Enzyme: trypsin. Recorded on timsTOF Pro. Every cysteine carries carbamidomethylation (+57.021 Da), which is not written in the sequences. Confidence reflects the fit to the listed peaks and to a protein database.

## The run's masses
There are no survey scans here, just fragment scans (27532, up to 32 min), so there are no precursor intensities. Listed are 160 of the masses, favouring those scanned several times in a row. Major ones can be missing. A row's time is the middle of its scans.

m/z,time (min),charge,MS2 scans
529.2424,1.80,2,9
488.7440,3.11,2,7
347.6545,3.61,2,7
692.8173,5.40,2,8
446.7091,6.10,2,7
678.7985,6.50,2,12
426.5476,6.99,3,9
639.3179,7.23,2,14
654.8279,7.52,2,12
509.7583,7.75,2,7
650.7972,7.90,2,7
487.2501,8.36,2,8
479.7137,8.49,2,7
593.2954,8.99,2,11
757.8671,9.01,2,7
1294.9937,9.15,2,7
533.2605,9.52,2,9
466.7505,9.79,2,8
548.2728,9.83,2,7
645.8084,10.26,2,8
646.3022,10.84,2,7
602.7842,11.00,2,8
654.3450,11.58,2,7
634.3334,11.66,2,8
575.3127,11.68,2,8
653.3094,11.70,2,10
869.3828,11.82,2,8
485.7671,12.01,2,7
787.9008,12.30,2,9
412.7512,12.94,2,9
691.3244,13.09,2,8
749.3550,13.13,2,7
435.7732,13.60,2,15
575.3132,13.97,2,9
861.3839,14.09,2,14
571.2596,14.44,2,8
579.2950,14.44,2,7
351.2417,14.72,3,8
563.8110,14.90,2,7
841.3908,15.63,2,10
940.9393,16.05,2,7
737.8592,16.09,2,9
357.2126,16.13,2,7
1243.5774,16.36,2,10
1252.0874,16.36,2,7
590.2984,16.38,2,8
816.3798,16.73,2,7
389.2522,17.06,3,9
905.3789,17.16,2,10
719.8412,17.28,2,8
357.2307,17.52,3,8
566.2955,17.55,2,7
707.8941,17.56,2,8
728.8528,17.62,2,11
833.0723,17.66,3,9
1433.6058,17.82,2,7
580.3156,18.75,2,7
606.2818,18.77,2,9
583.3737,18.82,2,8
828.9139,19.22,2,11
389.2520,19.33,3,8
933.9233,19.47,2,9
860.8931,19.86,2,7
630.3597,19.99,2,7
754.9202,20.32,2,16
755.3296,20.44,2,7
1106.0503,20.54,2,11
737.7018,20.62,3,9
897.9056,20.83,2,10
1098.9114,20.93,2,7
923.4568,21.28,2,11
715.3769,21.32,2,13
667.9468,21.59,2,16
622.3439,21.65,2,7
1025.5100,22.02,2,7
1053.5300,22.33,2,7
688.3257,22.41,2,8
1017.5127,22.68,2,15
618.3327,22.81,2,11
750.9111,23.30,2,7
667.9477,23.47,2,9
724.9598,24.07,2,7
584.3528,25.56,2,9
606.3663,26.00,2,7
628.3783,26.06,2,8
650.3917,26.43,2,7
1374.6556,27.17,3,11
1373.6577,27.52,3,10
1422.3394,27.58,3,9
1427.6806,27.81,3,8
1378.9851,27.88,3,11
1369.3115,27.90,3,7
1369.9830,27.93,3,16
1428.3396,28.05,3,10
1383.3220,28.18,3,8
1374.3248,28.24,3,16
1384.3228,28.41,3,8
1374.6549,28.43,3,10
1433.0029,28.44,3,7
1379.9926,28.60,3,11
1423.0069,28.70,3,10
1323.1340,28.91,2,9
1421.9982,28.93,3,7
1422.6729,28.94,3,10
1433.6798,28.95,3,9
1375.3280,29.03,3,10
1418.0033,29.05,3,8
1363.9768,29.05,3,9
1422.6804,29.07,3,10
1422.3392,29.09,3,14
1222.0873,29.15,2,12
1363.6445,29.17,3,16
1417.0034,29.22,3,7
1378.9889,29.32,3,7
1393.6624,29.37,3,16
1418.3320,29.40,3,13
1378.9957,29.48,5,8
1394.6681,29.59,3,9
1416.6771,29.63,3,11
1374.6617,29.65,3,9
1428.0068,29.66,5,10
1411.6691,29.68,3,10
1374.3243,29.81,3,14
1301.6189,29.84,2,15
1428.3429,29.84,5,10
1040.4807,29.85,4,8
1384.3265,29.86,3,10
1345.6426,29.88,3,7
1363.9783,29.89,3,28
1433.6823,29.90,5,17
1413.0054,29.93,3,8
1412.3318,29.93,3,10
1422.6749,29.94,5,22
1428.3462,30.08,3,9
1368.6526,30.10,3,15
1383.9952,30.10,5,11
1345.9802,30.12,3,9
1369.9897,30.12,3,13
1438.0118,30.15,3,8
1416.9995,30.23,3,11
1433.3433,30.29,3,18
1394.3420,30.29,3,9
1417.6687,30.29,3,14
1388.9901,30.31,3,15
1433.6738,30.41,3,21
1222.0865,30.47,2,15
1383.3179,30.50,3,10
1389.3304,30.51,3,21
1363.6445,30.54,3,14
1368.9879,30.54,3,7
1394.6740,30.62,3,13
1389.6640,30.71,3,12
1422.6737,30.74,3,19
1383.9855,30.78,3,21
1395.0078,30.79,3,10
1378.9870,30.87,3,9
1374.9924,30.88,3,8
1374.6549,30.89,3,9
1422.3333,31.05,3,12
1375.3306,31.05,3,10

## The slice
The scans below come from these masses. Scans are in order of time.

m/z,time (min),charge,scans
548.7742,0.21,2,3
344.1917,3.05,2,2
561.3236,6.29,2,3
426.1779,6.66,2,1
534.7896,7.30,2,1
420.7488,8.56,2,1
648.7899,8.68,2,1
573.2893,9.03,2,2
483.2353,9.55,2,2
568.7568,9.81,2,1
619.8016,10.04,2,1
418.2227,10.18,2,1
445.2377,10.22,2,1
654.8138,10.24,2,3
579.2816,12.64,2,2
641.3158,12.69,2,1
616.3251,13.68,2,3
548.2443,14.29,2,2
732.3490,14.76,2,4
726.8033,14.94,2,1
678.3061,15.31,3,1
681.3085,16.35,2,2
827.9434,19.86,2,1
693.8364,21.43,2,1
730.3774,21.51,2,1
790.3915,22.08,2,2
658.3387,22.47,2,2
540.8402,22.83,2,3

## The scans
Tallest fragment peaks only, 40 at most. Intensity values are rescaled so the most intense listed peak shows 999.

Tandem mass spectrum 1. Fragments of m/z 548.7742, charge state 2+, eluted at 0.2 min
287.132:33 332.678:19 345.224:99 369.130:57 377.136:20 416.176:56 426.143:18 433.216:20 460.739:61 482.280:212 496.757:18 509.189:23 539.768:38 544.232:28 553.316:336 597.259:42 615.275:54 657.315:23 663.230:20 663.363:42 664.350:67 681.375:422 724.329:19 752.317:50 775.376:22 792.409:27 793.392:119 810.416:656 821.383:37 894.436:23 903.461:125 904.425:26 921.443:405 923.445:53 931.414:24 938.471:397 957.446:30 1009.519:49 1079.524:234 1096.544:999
Labelled peaks: y3 at 345.22; y4 at 482.28; y5 at 553.32; y6 at 681.38; y7 at 810.42; y8 at 938.47; y9 at 1009.52; b3 at 287.13; b4 at 416.18; b5 at 544.23; b6 at 615.28; b7 at 752.32; y6-NH3 at 664.35; y6-NH3++ at 332.68; y7-H2O at 792.41; y7-NH3 at 793.39; y8-NH3 at 921.44; y8-H2O++ at 460.74; b6-H2O at 597.26; b9-H2O at 904.43; a7 at 724.33; parent-H2O++ at 539.77; parent at 1096.54
Likeliest peptide: SAQEQAHGLR
Conf.: 99%

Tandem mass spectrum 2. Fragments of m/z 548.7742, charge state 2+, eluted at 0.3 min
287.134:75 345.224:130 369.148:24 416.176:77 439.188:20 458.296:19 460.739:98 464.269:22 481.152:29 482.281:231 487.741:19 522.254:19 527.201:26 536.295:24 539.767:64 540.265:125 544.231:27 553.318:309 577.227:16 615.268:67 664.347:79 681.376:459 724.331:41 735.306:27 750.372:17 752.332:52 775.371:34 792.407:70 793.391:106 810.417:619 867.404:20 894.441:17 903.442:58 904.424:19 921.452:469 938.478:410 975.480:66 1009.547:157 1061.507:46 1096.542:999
Same precursor as scan 1 and at about the same time. Recurring here: scan 1's b6, b7, y3, y4, y5, y6, y7 and y8.
Labelled peaks: y3 at 345.22; y4 at 482.28; y5 at 553.32; y6 at 681.38; y7 at 810.42; y8 at 938.48; b3 at 287.13; b4 at 416.18; b5 at 544.23; b6 at 615.27; b7 at 752.33; y4-H2O at 464.27; y5-NH3 at 536.30; y6-NH3 at 664.35; y7-H2O at 792.41; y7-NH3 at 793.39; y8-NH3 at 921.45; y8-H2O++ at 460.74; b7-NH3 at 735.31; b9-H2O at 904.42; a7 at 724.33; parent-H2O++ at 539.77; parent-NH3++ at 540.27; parent at 1096.54
Likeliest peptide: SAQEQAHGLR
Conf.: 99%

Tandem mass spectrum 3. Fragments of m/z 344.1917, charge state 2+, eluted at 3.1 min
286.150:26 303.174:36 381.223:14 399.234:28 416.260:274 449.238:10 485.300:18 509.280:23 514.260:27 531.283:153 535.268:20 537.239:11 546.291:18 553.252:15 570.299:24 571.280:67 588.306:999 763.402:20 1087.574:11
Labelled peaks: y4 at 416.26; y5 at 531.28; y6 at 588.31; y4-NH3 at 399.23; y5-NH3 at 514.26; y6-H2O at 570.30; y6-NH3 at 571.28; y6-NH3++ at 286.15
Likeliest peptide: VGDGIAR
Conf.: 98%

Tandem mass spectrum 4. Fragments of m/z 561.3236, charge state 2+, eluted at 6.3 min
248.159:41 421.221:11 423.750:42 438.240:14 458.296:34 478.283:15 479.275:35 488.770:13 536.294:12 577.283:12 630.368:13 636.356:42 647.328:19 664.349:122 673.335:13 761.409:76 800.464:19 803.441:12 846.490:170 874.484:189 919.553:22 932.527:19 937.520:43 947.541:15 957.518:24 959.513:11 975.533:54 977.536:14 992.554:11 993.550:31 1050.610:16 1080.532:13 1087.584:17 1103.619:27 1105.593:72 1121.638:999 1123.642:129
Labelled peaks: y2 at 248.16; y4 at 458.30; y7 at 800.46; y8 at 937.52; y9 at 1050.61; b4 at 478.28; b6 at 664.35; b7 at 761.41; b8 at 874.48; b9 at 975.53; b6-NH3 at 647.33; b9-H2O at 957.52; a6 at 636.36; a8 at 846.49; a9 at 947.54; parent at 1121.64
Likeliest peptide: ALHRGEPITK
Conf.: 99%

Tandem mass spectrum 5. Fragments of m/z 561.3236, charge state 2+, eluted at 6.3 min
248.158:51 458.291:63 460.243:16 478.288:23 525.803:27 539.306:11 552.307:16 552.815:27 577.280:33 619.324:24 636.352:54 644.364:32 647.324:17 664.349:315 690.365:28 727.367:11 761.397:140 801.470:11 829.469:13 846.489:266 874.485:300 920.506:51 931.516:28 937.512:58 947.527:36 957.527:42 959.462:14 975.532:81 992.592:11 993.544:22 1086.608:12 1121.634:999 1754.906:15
Same precursor as scan 4 and at about the same time. Recurring here: scan 4's b4, b6, b7, b8, b9, y2, y4 and y8.
Labelled peaks: y2 at 248.16; y4 at 458.29; y6 at 644.36; y8 at 937.51; y9++ at 525.80; b4 at 478.29; b6 at 664.35; b7 at 761.40; b8 at 874.49; b9 at 975.53; y8-NH3 at 920.51; b6-NH3 at 647.32; b9-H2O at 957.53; a6 at 636.35; a8 at 846.49; parent-H2O++ at 552.31; parent-NH3++ at 552.82; parent at 1121.63
Likeliest peptide: ALHRGEPITK
Conf.: 99%

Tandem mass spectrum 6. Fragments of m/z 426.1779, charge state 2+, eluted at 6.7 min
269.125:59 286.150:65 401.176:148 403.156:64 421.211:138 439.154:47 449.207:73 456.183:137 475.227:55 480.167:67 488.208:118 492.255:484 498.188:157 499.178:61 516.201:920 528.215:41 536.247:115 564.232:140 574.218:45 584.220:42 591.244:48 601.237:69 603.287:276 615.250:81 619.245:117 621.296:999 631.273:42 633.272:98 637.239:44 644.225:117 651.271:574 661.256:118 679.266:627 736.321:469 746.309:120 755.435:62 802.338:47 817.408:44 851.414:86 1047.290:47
Labelled peaks: y4 at 492.26; y5 at 621.30; y6 at 736.32; b4 at 516.20; b5 at 679.27; y4-NH3 at 475.23; y5-H2O at 603.29; b4-H2O at 498.19; b4-NH3 at 499.18; b5-H2O at 661.26; a4 at 488.21; a5 at 651.27; int(ER) at 286.15; int(DER) at 401.18
Likeliest peptide: DDERYPG
Conf.: 99%

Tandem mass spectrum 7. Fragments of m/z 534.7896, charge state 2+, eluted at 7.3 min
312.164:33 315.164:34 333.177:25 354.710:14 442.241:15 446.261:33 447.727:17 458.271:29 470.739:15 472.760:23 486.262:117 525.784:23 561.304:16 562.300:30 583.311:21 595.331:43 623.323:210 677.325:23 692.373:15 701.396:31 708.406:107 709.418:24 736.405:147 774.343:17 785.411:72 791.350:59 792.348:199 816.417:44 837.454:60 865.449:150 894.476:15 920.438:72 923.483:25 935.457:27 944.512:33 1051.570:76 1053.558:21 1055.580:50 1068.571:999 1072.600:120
Labelled peaks: y3 at 333.18; y4 at 446.26; y5 at 583.31; b4 at 486.26; b5 at 623.32; b5++ at 312.16; b6 at 736.41; b7 at 865.45; y3-H2O at 315.16; y8-H2O at 894.48; y8-H2O++ at 447.73; a4 at 458.27; a5 at 595.33; a6 at 708.41; a7 at 837.45; parent-H2O++ at 525.78; parent at 1068.57
Likeliest peptide: RDTLHLEGK
Conf.: 95%

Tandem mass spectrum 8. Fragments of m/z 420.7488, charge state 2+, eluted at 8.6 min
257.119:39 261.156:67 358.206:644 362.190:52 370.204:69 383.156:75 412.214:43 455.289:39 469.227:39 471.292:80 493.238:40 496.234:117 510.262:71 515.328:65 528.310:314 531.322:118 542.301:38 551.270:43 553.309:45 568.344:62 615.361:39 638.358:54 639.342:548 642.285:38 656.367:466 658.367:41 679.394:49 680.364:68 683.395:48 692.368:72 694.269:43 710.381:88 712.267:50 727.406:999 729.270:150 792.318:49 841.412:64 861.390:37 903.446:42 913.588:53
Labelled peaks: y2 at 261.16; y3 at 358.21; y4 at 471.29; y5 at 528.31; y6 at 656.37; y7 at 727.41; b4 at 370.20; y6-NH3 at 639.34; y7-NH3 at 710.38
Likeliest peptide: IAQGLPNK
Conf.: 99%

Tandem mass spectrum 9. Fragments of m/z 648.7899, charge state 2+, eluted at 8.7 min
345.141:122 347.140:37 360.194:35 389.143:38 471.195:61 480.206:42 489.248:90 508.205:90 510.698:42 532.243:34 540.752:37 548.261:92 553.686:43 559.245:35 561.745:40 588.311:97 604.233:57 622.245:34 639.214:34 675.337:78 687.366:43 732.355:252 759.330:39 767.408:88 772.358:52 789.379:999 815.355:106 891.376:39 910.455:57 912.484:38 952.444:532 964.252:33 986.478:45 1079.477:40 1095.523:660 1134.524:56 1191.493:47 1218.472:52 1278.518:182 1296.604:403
Labelled peaks: y3 at 360.19; y4 at 489.25; y5 at 588.31; y6 at 675.34; y7 at 732.36; y8 at 789.38; y9 at 952.44; y10++ at 540.75; b3 at 345.14; b4 at 508.21; b6 at 622.25; y8-NH3 at 772.36; y10-NH3++ at 532.24; b6-H2O at 604.23; a4 at 480.21
Likeliest peptide: TDQYGGSVENRA
Conf.: 99%

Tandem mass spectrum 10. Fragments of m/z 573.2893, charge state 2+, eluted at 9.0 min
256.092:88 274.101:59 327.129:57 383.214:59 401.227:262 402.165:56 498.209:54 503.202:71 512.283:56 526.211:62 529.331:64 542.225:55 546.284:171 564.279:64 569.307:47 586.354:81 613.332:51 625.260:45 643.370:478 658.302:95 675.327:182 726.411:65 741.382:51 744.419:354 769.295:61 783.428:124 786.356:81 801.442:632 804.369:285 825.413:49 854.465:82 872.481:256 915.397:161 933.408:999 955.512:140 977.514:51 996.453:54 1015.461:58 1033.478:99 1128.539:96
Labelled peaks: y5 at 529.33; y6 at 586.35; y7 at 643.37; y8 at 744.42; y9 at 801.44; y9++ at 401.23; y10 at 872.48; b3 at 274.10; b5 at 402.17; b6 at 503.20; y8-H2O at 726.41; y9-H2O at 783.43; y10-H2O at 854.47; y11-H2O at 955.51; b3-H2O at 256.09; b4-H2O at 327.13; b7-H2O at 542.23; b12-H2O at 996.45; parent-H2O++ at 564.28
Likeliest peptide: GDTAGTGGKPATL
Conf.: 99%

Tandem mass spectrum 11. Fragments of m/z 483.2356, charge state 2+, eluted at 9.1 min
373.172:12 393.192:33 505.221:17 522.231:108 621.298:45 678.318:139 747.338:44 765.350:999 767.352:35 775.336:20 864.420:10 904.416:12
Labelled peaks: y3 at 393.19; y4 at 522.23; y5 at 621.30; y6 at 678.32; y7 at 765.35; y8 at 864.42; y7-H2O at 747.34; int(SGVE) at 373.17
Likeliest peptide: TVSGVEMSR
Conf.: 99%

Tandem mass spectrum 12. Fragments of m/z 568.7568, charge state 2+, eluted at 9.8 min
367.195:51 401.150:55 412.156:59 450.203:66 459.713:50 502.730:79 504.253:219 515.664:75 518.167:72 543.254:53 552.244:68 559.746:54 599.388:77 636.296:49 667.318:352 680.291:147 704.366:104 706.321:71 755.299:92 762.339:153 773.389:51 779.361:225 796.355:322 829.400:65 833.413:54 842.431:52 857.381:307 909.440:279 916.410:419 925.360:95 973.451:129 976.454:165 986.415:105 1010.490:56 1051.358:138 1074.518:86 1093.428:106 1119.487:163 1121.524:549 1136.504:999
Labelled peaks: y5 at 680.29; y6 at 779.36; y7 at 916.41; y8 at 973.45; b7 at 857.38; b8++ at 502.73; y6-NH3 at 762.34; y7-NH3++ at 450.20; parent-H2O++ at 559.75; parent at 1136.50
Likeliest peptide: YGHVRDEFN
Conf.: 99%

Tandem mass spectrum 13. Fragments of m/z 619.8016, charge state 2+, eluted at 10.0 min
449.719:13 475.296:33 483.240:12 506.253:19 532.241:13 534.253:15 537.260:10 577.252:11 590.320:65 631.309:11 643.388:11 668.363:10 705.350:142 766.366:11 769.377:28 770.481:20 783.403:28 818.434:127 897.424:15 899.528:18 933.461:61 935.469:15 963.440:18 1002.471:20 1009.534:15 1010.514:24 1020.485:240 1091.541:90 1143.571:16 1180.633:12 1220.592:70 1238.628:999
Labelled peaks: y4 at 475.30; y5 at 590.32; y6 at 705.35; y7 at 818.43; y8 at 933.46; y9 at 1020.49; b5 at 534.25; y9-H2O at 1002.47; y10-H2O++ at 537.26
Likeliest peptide: FASDLDDATRK
Conf.: 99%

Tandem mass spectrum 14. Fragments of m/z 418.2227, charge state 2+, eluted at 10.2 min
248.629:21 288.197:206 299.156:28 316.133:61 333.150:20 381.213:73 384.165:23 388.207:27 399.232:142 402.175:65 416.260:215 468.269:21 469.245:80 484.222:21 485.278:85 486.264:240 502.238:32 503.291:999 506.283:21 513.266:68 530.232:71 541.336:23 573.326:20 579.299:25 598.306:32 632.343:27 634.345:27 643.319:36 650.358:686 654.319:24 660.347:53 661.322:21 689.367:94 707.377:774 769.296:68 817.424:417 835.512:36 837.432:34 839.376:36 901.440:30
Labelled peaks: y2 at 288.20; y3 at 416.26; y4 at 503.29; y5 at 650.36; y6 at 707.38; b3 at 333.15; b6 at 661.32; y3-NH3 at 399.23; y4-H2O at 485.28; y4-NH3 at 486.26; y5-H2O at 632.34; y6-H2O at 689.37; b3-NH3 at 316.13; b4-H2O at 402.18; b5-H2O at 530.23; b6-H2O at 643.32
Likeliest peptide: QGFSQLR
Conf.: 99%

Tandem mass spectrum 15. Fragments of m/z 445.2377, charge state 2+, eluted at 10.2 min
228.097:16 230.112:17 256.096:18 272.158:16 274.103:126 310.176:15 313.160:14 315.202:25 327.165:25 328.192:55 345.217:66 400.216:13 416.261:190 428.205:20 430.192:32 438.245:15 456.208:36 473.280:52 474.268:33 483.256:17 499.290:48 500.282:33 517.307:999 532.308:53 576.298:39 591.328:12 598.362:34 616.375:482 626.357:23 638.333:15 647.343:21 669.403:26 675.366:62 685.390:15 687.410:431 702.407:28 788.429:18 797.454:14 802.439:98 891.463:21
Labelled peaks: y4 at 416.26; y5 at 517.31; y6 at 616.38; y7 at 687.41; y8 at 802.44; b3 at 274.10; y5-NH3 at 500.28; y6-H2O at 598.36; y7-H2O at 669.40; b5-H2O at 456.21; int(TAG) at 230.11; int(AVT) at 272.16
Likeliest peptide: SDAVTAGLR
Conf.: 99%

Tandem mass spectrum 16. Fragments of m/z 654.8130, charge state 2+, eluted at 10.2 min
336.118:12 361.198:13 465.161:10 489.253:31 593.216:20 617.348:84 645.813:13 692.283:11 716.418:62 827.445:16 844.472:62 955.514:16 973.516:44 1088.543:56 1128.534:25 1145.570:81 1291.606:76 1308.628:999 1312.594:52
Labelled peaks: y2 at 361.20; y3 at 489.25; y4 at 617.35; y5 at 716.42; y6 at 844.47; y7 at 973.52; y8 at 1088.54; y9 at 1145.57; b3 at 336.12; b4 at 465.16; b5 at 593.22; b6 at 692.28; y6-NH3 at 827.45; y7-H2O at 955.51; y9-NH3 at 1128.53; parent-H2O++ at 645.81; parent at 1308.63
Likeliest peptide: YGDEQVKQWR
Conf.: 99%

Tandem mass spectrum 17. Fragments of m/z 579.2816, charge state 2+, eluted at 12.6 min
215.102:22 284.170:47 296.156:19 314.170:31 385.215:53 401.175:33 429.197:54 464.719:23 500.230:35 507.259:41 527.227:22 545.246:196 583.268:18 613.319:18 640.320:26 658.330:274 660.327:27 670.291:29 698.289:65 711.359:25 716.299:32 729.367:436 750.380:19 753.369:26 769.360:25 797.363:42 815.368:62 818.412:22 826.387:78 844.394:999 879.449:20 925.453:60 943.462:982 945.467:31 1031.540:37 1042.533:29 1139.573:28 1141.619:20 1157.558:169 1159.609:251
Labelled peaks: y2 at 284.17; y3 at 385.22; y4 at 545.25; y5 at 658.33; y6 at 729.37; y7 at 844.39; y8 at 943.46; y9 at 1042.53; b2 at 215.10; b3 at 314.17; b4 at 429.20; b5 at 500.23; b6 at 613.32; y5-H2O at 640.32; y6-H2O at 711.36; y7-H2O at 826.39; y8-H2O at 925.45; b3-H2O at 296.16; parent at 1157.56
Likeliest peptide: DVVDALCTHK
Conf.: 99%

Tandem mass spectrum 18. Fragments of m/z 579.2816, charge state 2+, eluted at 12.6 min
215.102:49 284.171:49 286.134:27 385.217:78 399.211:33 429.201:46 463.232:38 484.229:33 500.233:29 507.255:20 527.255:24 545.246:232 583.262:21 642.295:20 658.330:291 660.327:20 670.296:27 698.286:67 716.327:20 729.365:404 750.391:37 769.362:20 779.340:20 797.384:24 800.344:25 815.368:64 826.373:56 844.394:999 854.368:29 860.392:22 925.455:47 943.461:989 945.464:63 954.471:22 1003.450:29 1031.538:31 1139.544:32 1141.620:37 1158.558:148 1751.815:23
Same precursor as scan 17 and at about the same time. Shared peaks include scan 17's b5, y2, y3, y4, y5, y6, y7 and y8.
Labelled peaks: y2 at 284.17; y3 at 385.22; y4 at 545.25; y5 at 658.33; y6 at 729.37; y7 at 844.39; y8 at 943.46; b2 at 215.10; b4 at 429.20; b5 at 500.23; y8-H2O at 925.46; y8-H2O++ at 463.23
Likeliest peptide: DVVDALCTHK
Conf.: 99%

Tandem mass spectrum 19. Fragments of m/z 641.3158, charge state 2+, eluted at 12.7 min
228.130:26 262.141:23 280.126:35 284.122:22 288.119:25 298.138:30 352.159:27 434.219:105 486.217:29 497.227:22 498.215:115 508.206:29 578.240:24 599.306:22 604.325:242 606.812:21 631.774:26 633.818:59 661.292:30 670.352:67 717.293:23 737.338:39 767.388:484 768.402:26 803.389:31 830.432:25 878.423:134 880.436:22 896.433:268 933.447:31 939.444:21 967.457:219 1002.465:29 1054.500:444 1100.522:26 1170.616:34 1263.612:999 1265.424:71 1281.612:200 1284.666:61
Labelled peaks: y2 at 262.14; y4 at 434.22; y6 at 604.33; y7 at 767.39; y8 at 896.43; y9 at 967.46; y10 at 1054.50; b2 at 228.13; y8-H2O at 878.42; b3-NH3 at 298.14; b5-H2O at 497.23; b5-NH3 at 498.22; b6-NH3 at 661.29; b10-H2O at 1002.47; int(SAE) at 288.12
Likeliest peptide: QVSAEYGLTADK
Conf.: 99%

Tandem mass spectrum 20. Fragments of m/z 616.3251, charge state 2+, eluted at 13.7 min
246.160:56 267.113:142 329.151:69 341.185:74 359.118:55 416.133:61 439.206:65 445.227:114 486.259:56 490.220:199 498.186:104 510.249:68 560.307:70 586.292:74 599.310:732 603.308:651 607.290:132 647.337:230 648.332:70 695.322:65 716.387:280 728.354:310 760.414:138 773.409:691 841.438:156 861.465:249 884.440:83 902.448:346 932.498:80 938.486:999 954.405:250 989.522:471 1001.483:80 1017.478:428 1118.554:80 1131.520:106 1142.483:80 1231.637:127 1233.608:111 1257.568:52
Labelled peaks: y5 at 560.31; y6 at 647.34; y7 at 760.41; y8 at 861.47; y9 at 932.50; y10 at 989.52; y11 at 1118.55; y10-H2O++ at 486.26
Likeliest peptide: LEGATLSDGQLK
Conf.: 99%

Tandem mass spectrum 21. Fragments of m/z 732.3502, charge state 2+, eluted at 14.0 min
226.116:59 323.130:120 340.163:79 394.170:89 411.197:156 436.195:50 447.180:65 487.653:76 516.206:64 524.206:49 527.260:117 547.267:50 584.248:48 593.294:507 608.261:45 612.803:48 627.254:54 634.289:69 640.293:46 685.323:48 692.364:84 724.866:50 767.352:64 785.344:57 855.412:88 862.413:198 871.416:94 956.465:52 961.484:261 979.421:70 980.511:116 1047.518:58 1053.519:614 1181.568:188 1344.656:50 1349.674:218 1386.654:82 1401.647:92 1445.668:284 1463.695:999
Labelled peaks: y5 at 593.29; y6 at 692.36; y7 at 855.41; y8 at 956.47; y9 at 1053.52; y9++ at 527.26; y11 at 1181.57; y13 at 1349.67; b4 at 340.16; b5 at 411.20; b9 at 871.42; b4-NH3 at 323.13; b5-NH3 at 394.17; int(PAG) at 226.12
Likeliest peptide: NPAGAPTYVPGEYK
Conf.: 90%

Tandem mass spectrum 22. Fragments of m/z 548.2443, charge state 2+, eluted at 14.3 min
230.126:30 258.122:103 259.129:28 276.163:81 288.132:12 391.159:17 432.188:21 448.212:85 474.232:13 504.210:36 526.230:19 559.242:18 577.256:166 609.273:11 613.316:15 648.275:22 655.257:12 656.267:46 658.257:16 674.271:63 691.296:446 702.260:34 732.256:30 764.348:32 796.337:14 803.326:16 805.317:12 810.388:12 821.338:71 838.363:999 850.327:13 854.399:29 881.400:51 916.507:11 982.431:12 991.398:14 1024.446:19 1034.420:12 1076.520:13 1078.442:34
Labelled peaks: y2 at 276.16; y4 at 448.21; y5 at 577.26; y6 at 691.30; y7 at 838.36; y8 at 1024.45; b2 at 258.12; b5 at 648.28; y5-H2O at 559.24; y6-NH3 at 674.27; y7-NH3 at 821.34; y8-NH3++ at 504.21; a2 at 230.13; int(FNE) at 391.16
Likeliest peptide: AWFNEGDTR
Conf.: 99%

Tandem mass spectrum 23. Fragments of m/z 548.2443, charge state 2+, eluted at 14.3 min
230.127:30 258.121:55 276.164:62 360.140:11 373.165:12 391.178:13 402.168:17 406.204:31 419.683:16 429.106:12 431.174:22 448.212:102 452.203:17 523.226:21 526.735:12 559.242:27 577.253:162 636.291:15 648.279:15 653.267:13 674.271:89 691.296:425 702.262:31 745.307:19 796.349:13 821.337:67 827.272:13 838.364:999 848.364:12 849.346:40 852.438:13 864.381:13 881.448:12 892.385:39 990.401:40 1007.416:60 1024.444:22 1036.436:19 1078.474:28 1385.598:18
Same precursor as scan 22 and at about the same time. The peaks in common include that scan's b2, b5, y2, y4, y5, y6, y7 and y8.
Labelled peaks: y2 at 276.16; y4 at 448.21; y5 at 577.25; y6 at 691.30; y7 at 838.36; y7++ at 419.68; y8 at 1024.44; b2 at 258.12; b5 at 648.28; y5-H2O at 559.24; y6-NH3 at 674.27; y7-NH3 at 821.34; y8-NH3 at 1007.42; a2 at 230.13
Likeliest peptide: AWFNEGDTR
Conf.: 99%

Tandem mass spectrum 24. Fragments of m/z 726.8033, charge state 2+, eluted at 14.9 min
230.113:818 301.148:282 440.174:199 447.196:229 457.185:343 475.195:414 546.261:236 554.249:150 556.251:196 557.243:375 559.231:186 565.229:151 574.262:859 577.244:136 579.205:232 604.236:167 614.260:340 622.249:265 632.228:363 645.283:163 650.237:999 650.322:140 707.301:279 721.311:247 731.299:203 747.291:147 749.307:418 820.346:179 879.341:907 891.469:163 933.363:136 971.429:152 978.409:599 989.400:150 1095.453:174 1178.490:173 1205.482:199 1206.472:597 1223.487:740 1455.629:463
Labelled peaks: y2 at 230.11; y3 at 301.15; y7 at 707.30; y9 at 879.34; y10 at 978.41; b5 at 475.20; b6 at 574.26; b11 at 989.40; b13 at 1223.49; b5-H2O at 457.19; b6-H2O at 556.25; b6-NH3 at 557.24; b7-NH3 at 614.26; b13-H2O at 1205.48; b13-NH3 at 1206.47; a5 at 447.20
Likeliest peptide: GMNTAVGDEGGYAPN
Conf.: 90%

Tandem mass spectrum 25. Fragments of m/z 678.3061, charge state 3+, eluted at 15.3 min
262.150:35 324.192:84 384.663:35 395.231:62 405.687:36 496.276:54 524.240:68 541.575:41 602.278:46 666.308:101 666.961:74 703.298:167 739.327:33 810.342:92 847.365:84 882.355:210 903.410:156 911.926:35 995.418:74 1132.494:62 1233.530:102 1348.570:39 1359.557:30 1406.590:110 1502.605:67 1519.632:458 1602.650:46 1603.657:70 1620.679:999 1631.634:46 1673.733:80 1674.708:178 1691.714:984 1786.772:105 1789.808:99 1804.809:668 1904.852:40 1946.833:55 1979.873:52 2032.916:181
Labelled peaks: y2 at 262.15; y4 at 524.24; y6++ at 384.66; y8 at 882.36; y10 at 1132.49; y12 at 1348.57; y13++ at 703.30; y14 at 1519.63; y15 at 1620.68; y16 at 1691.71; y17 at 1804.81; y14-NH3 at 1502.61; y15-NH3 at 1603.66; b3-H2O at 324.19; b4-H2O at 395.23; b5-H2O at 496.28; parent at 2032.92
Likeliest peptide: EVLATNGDTHLGGEDFDSR
Conf.: 99%

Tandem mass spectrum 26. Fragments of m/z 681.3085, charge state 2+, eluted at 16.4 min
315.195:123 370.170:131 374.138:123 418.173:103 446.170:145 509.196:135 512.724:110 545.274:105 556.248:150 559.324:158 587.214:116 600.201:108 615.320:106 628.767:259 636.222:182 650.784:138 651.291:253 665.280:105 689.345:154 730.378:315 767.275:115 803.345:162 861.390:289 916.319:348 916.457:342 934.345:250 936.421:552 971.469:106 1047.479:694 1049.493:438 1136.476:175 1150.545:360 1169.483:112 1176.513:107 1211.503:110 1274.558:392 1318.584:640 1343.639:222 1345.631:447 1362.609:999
Labelled peaks: y5 at 559.32; y7 at 730.38; y9 at 916.46; y10 at 1047.48; b5 at 446.17; b10 at 934.35; b10-H2O at 916.32; a5 at 418.17
Likeliest peptide: ADGAMDAGNMLKPA
Conf.: 85%

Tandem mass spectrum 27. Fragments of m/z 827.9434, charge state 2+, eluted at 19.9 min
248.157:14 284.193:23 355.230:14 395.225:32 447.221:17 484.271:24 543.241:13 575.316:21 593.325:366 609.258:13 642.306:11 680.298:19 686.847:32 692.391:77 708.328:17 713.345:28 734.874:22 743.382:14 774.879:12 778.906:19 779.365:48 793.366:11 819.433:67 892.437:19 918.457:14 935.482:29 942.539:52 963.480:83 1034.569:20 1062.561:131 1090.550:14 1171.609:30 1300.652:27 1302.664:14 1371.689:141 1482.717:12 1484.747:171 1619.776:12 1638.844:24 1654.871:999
Labelled peaks: y2 at 248.16; y3 at 395.23; y5 at 593.33; y6 at 692.39; y8 at 942.54; y10 at 1171.61; y11 at 1300.65; y12 at 1371.69; y13 at 1484.75; b3 at 284.19; b4 at 355.23; b5 at 484.27; b7 at 713.35; b9 at 963.48; b10 at 1062.56; y5-H2O at 575.32; y11-NH3++ at 642.31; a9 at 935.48; parent-NH3++ at 819.43; parent at 1654.87; int(PTFT) at 447.22
Likeliest peptide: VALAENDLHVPTFTK
Conf.: 99%

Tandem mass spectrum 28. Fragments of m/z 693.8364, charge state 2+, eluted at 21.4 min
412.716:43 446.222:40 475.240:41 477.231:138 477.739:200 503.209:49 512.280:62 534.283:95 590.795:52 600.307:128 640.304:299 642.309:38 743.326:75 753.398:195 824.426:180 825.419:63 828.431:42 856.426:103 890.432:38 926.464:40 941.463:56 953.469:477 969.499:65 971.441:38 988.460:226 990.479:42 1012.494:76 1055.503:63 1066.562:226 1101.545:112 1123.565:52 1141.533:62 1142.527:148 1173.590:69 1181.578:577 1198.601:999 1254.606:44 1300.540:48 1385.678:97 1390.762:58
Labelled peaks: y4 at 446.22; y7 at 825.42; y8 at 988.46; y9 at 1101.55; y10 at 1198.60; b8 at 941.46; b9 at 1012.49; b10 at 1141.53; b11 at 1254.61; y8-NH3 at 971.44; y10-NH3 at 1181.58; y10-H2O++ at 590.80; int(PLYEH) at 640.30
Likeliest peptide: GMPLYEHIAELN
Conf.: 99%

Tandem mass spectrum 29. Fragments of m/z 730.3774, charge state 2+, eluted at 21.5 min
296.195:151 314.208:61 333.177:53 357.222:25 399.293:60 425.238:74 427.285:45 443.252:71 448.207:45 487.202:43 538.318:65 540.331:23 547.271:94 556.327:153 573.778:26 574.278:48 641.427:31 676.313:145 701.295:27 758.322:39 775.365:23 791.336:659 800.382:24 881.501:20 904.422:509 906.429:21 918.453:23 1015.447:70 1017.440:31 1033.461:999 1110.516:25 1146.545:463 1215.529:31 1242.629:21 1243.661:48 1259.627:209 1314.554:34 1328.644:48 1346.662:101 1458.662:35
Labelled peaks: y3 at 333.18; y4 at 448.21; y5 at 547.27; y6 at 676.31; y7 at 791.34; y8 at 904.42; y9 at 1033.46; y10 at 1146.55; y10++ at 573.78; y11 at 1259.63; y12 at 1346.66; b3 at 314.21; b4 at 427.29; b5 at 556.33; y9-H2O at 1015.45; y12-H2O at 1328.64; b3-H2O at 296.20; b5-H2O at 538.32; a4 at 399.29; int(EIDE) at 487.20
Likeliest peptide: ISIIEIDEVDGEK
Conf.: 99%

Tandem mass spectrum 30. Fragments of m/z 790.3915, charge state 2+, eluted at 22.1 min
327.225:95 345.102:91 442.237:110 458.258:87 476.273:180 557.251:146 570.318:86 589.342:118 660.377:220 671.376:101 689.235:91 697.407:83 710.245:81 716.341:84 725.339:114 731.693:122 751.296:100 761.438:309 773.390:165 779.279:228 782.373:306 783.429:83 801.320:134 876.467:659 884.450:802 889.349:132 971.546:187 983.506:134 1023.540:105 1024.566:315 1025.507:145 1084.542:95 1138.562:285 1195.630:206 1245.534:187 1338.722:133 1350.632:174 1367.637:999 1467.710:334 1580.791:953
Labelled peaks: y4 at 476.27; y7 at 761.44; y8 at 876.47; y9 at 1023.54; y10 at 1138.56; y12 at 1367.64; b4 at 442.24; b5 at 557.25; y4-H2O at 458.26; y13-NH3++ at 725.34; int(NDD) at 345.10
Likeliest peptide: IVNDDFDTALTDLK
Conf.: 90%

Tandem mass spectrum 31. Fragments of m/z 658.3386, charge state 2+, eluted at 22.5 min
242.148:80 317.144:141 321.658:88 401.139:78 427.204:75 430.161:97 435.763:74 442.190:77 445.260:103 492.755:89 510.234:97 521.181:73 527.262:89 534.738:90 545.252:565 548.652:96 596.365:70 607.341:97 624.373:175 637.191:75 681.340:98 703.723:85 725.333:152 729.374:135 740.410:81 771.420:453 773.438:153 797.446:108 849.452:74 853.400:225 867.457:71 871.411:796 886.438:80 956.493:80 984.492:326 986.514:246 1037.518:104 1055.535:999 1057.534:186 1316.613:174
Labelled peaks: y4 at 445.26; y7 at 771.42; y8 at 886.44; b3 at 317.14; b5 at 545.25; b8 at 871.41; b9 at 984.49; b10 at 1055.54; b7-H2O at 725.33; b8-H2O at 853.40; b10-H2O at 1037.52; a9 at 956.49; int(QL) at 242.15; int(DPTQ) at 442.19
Likeliest peptide: STQLDPTQLAIE
Conf.: 99%

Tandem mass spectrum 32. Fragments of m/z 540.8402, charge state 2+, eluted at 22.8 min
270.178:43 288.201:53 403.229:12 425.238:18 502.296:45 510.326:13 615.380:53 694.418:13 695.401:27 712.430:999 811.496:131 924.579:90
Labelled peaks: y2 at 288.20; y3 at 403.23; y4 at 502.30; y5 at 615.38; y6 at 712.43; y7 at 811.50; y8 at 924.58; b3 at 270.18; y6-H2O at 694.42; y6-NH3 at 695.40; int(PIVD) at 425.24
Likeliest peptide: GVIVPIVDLR
Conf.: 99%

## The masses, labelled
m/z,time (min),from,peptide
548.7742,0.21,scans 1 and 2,SAQEQAHGLR
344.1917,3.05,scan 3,VGDGIAR
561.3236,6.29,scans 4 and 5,ALHRGEPITK
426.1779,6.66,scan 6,DDERYPG
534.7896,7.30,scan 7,RDTLHLEGK
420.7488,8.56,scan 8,IAQGLPNK
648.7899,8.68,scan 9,TDQYGGSVENRA
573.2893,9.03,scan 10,GDTAGTGGKPATL
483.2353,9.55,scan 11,TVSGVEMSR
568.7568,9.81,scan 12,YGHVRDEFN
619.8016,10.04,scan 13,FASDLDDATRK
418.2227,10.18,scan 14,QGFSQLR
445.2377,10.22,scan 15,SDAVTAGLR
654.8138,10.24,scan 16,YGDEQVKQWR
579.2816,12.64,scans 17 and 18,DVVDALCTHK
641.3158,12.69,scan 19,QVSAEYGLTADK
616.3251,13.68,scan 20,LEGATLSDGQLK
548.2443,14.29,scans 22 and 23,AWFNEGDTR
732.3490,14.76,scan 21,NPAGAPTYVPGEYK
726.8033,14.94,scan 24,GMNTAVGDEGGYAPN
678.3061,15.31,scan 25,EVLATNGDTHLGGEDFDSR
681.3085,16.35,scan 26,ADGAMDAGNMLKPA
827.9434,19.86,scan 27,VALAENDLHVPTFTK
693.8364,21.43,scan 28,GMPLYEHIAELN
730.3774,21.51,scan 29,ISIIEIDEVDGEK
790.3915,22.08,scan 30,IVNDDFDTALTDLK
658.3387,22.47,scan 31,STQLDPTQLAIE
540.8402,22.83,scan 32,GVIVPIVDLR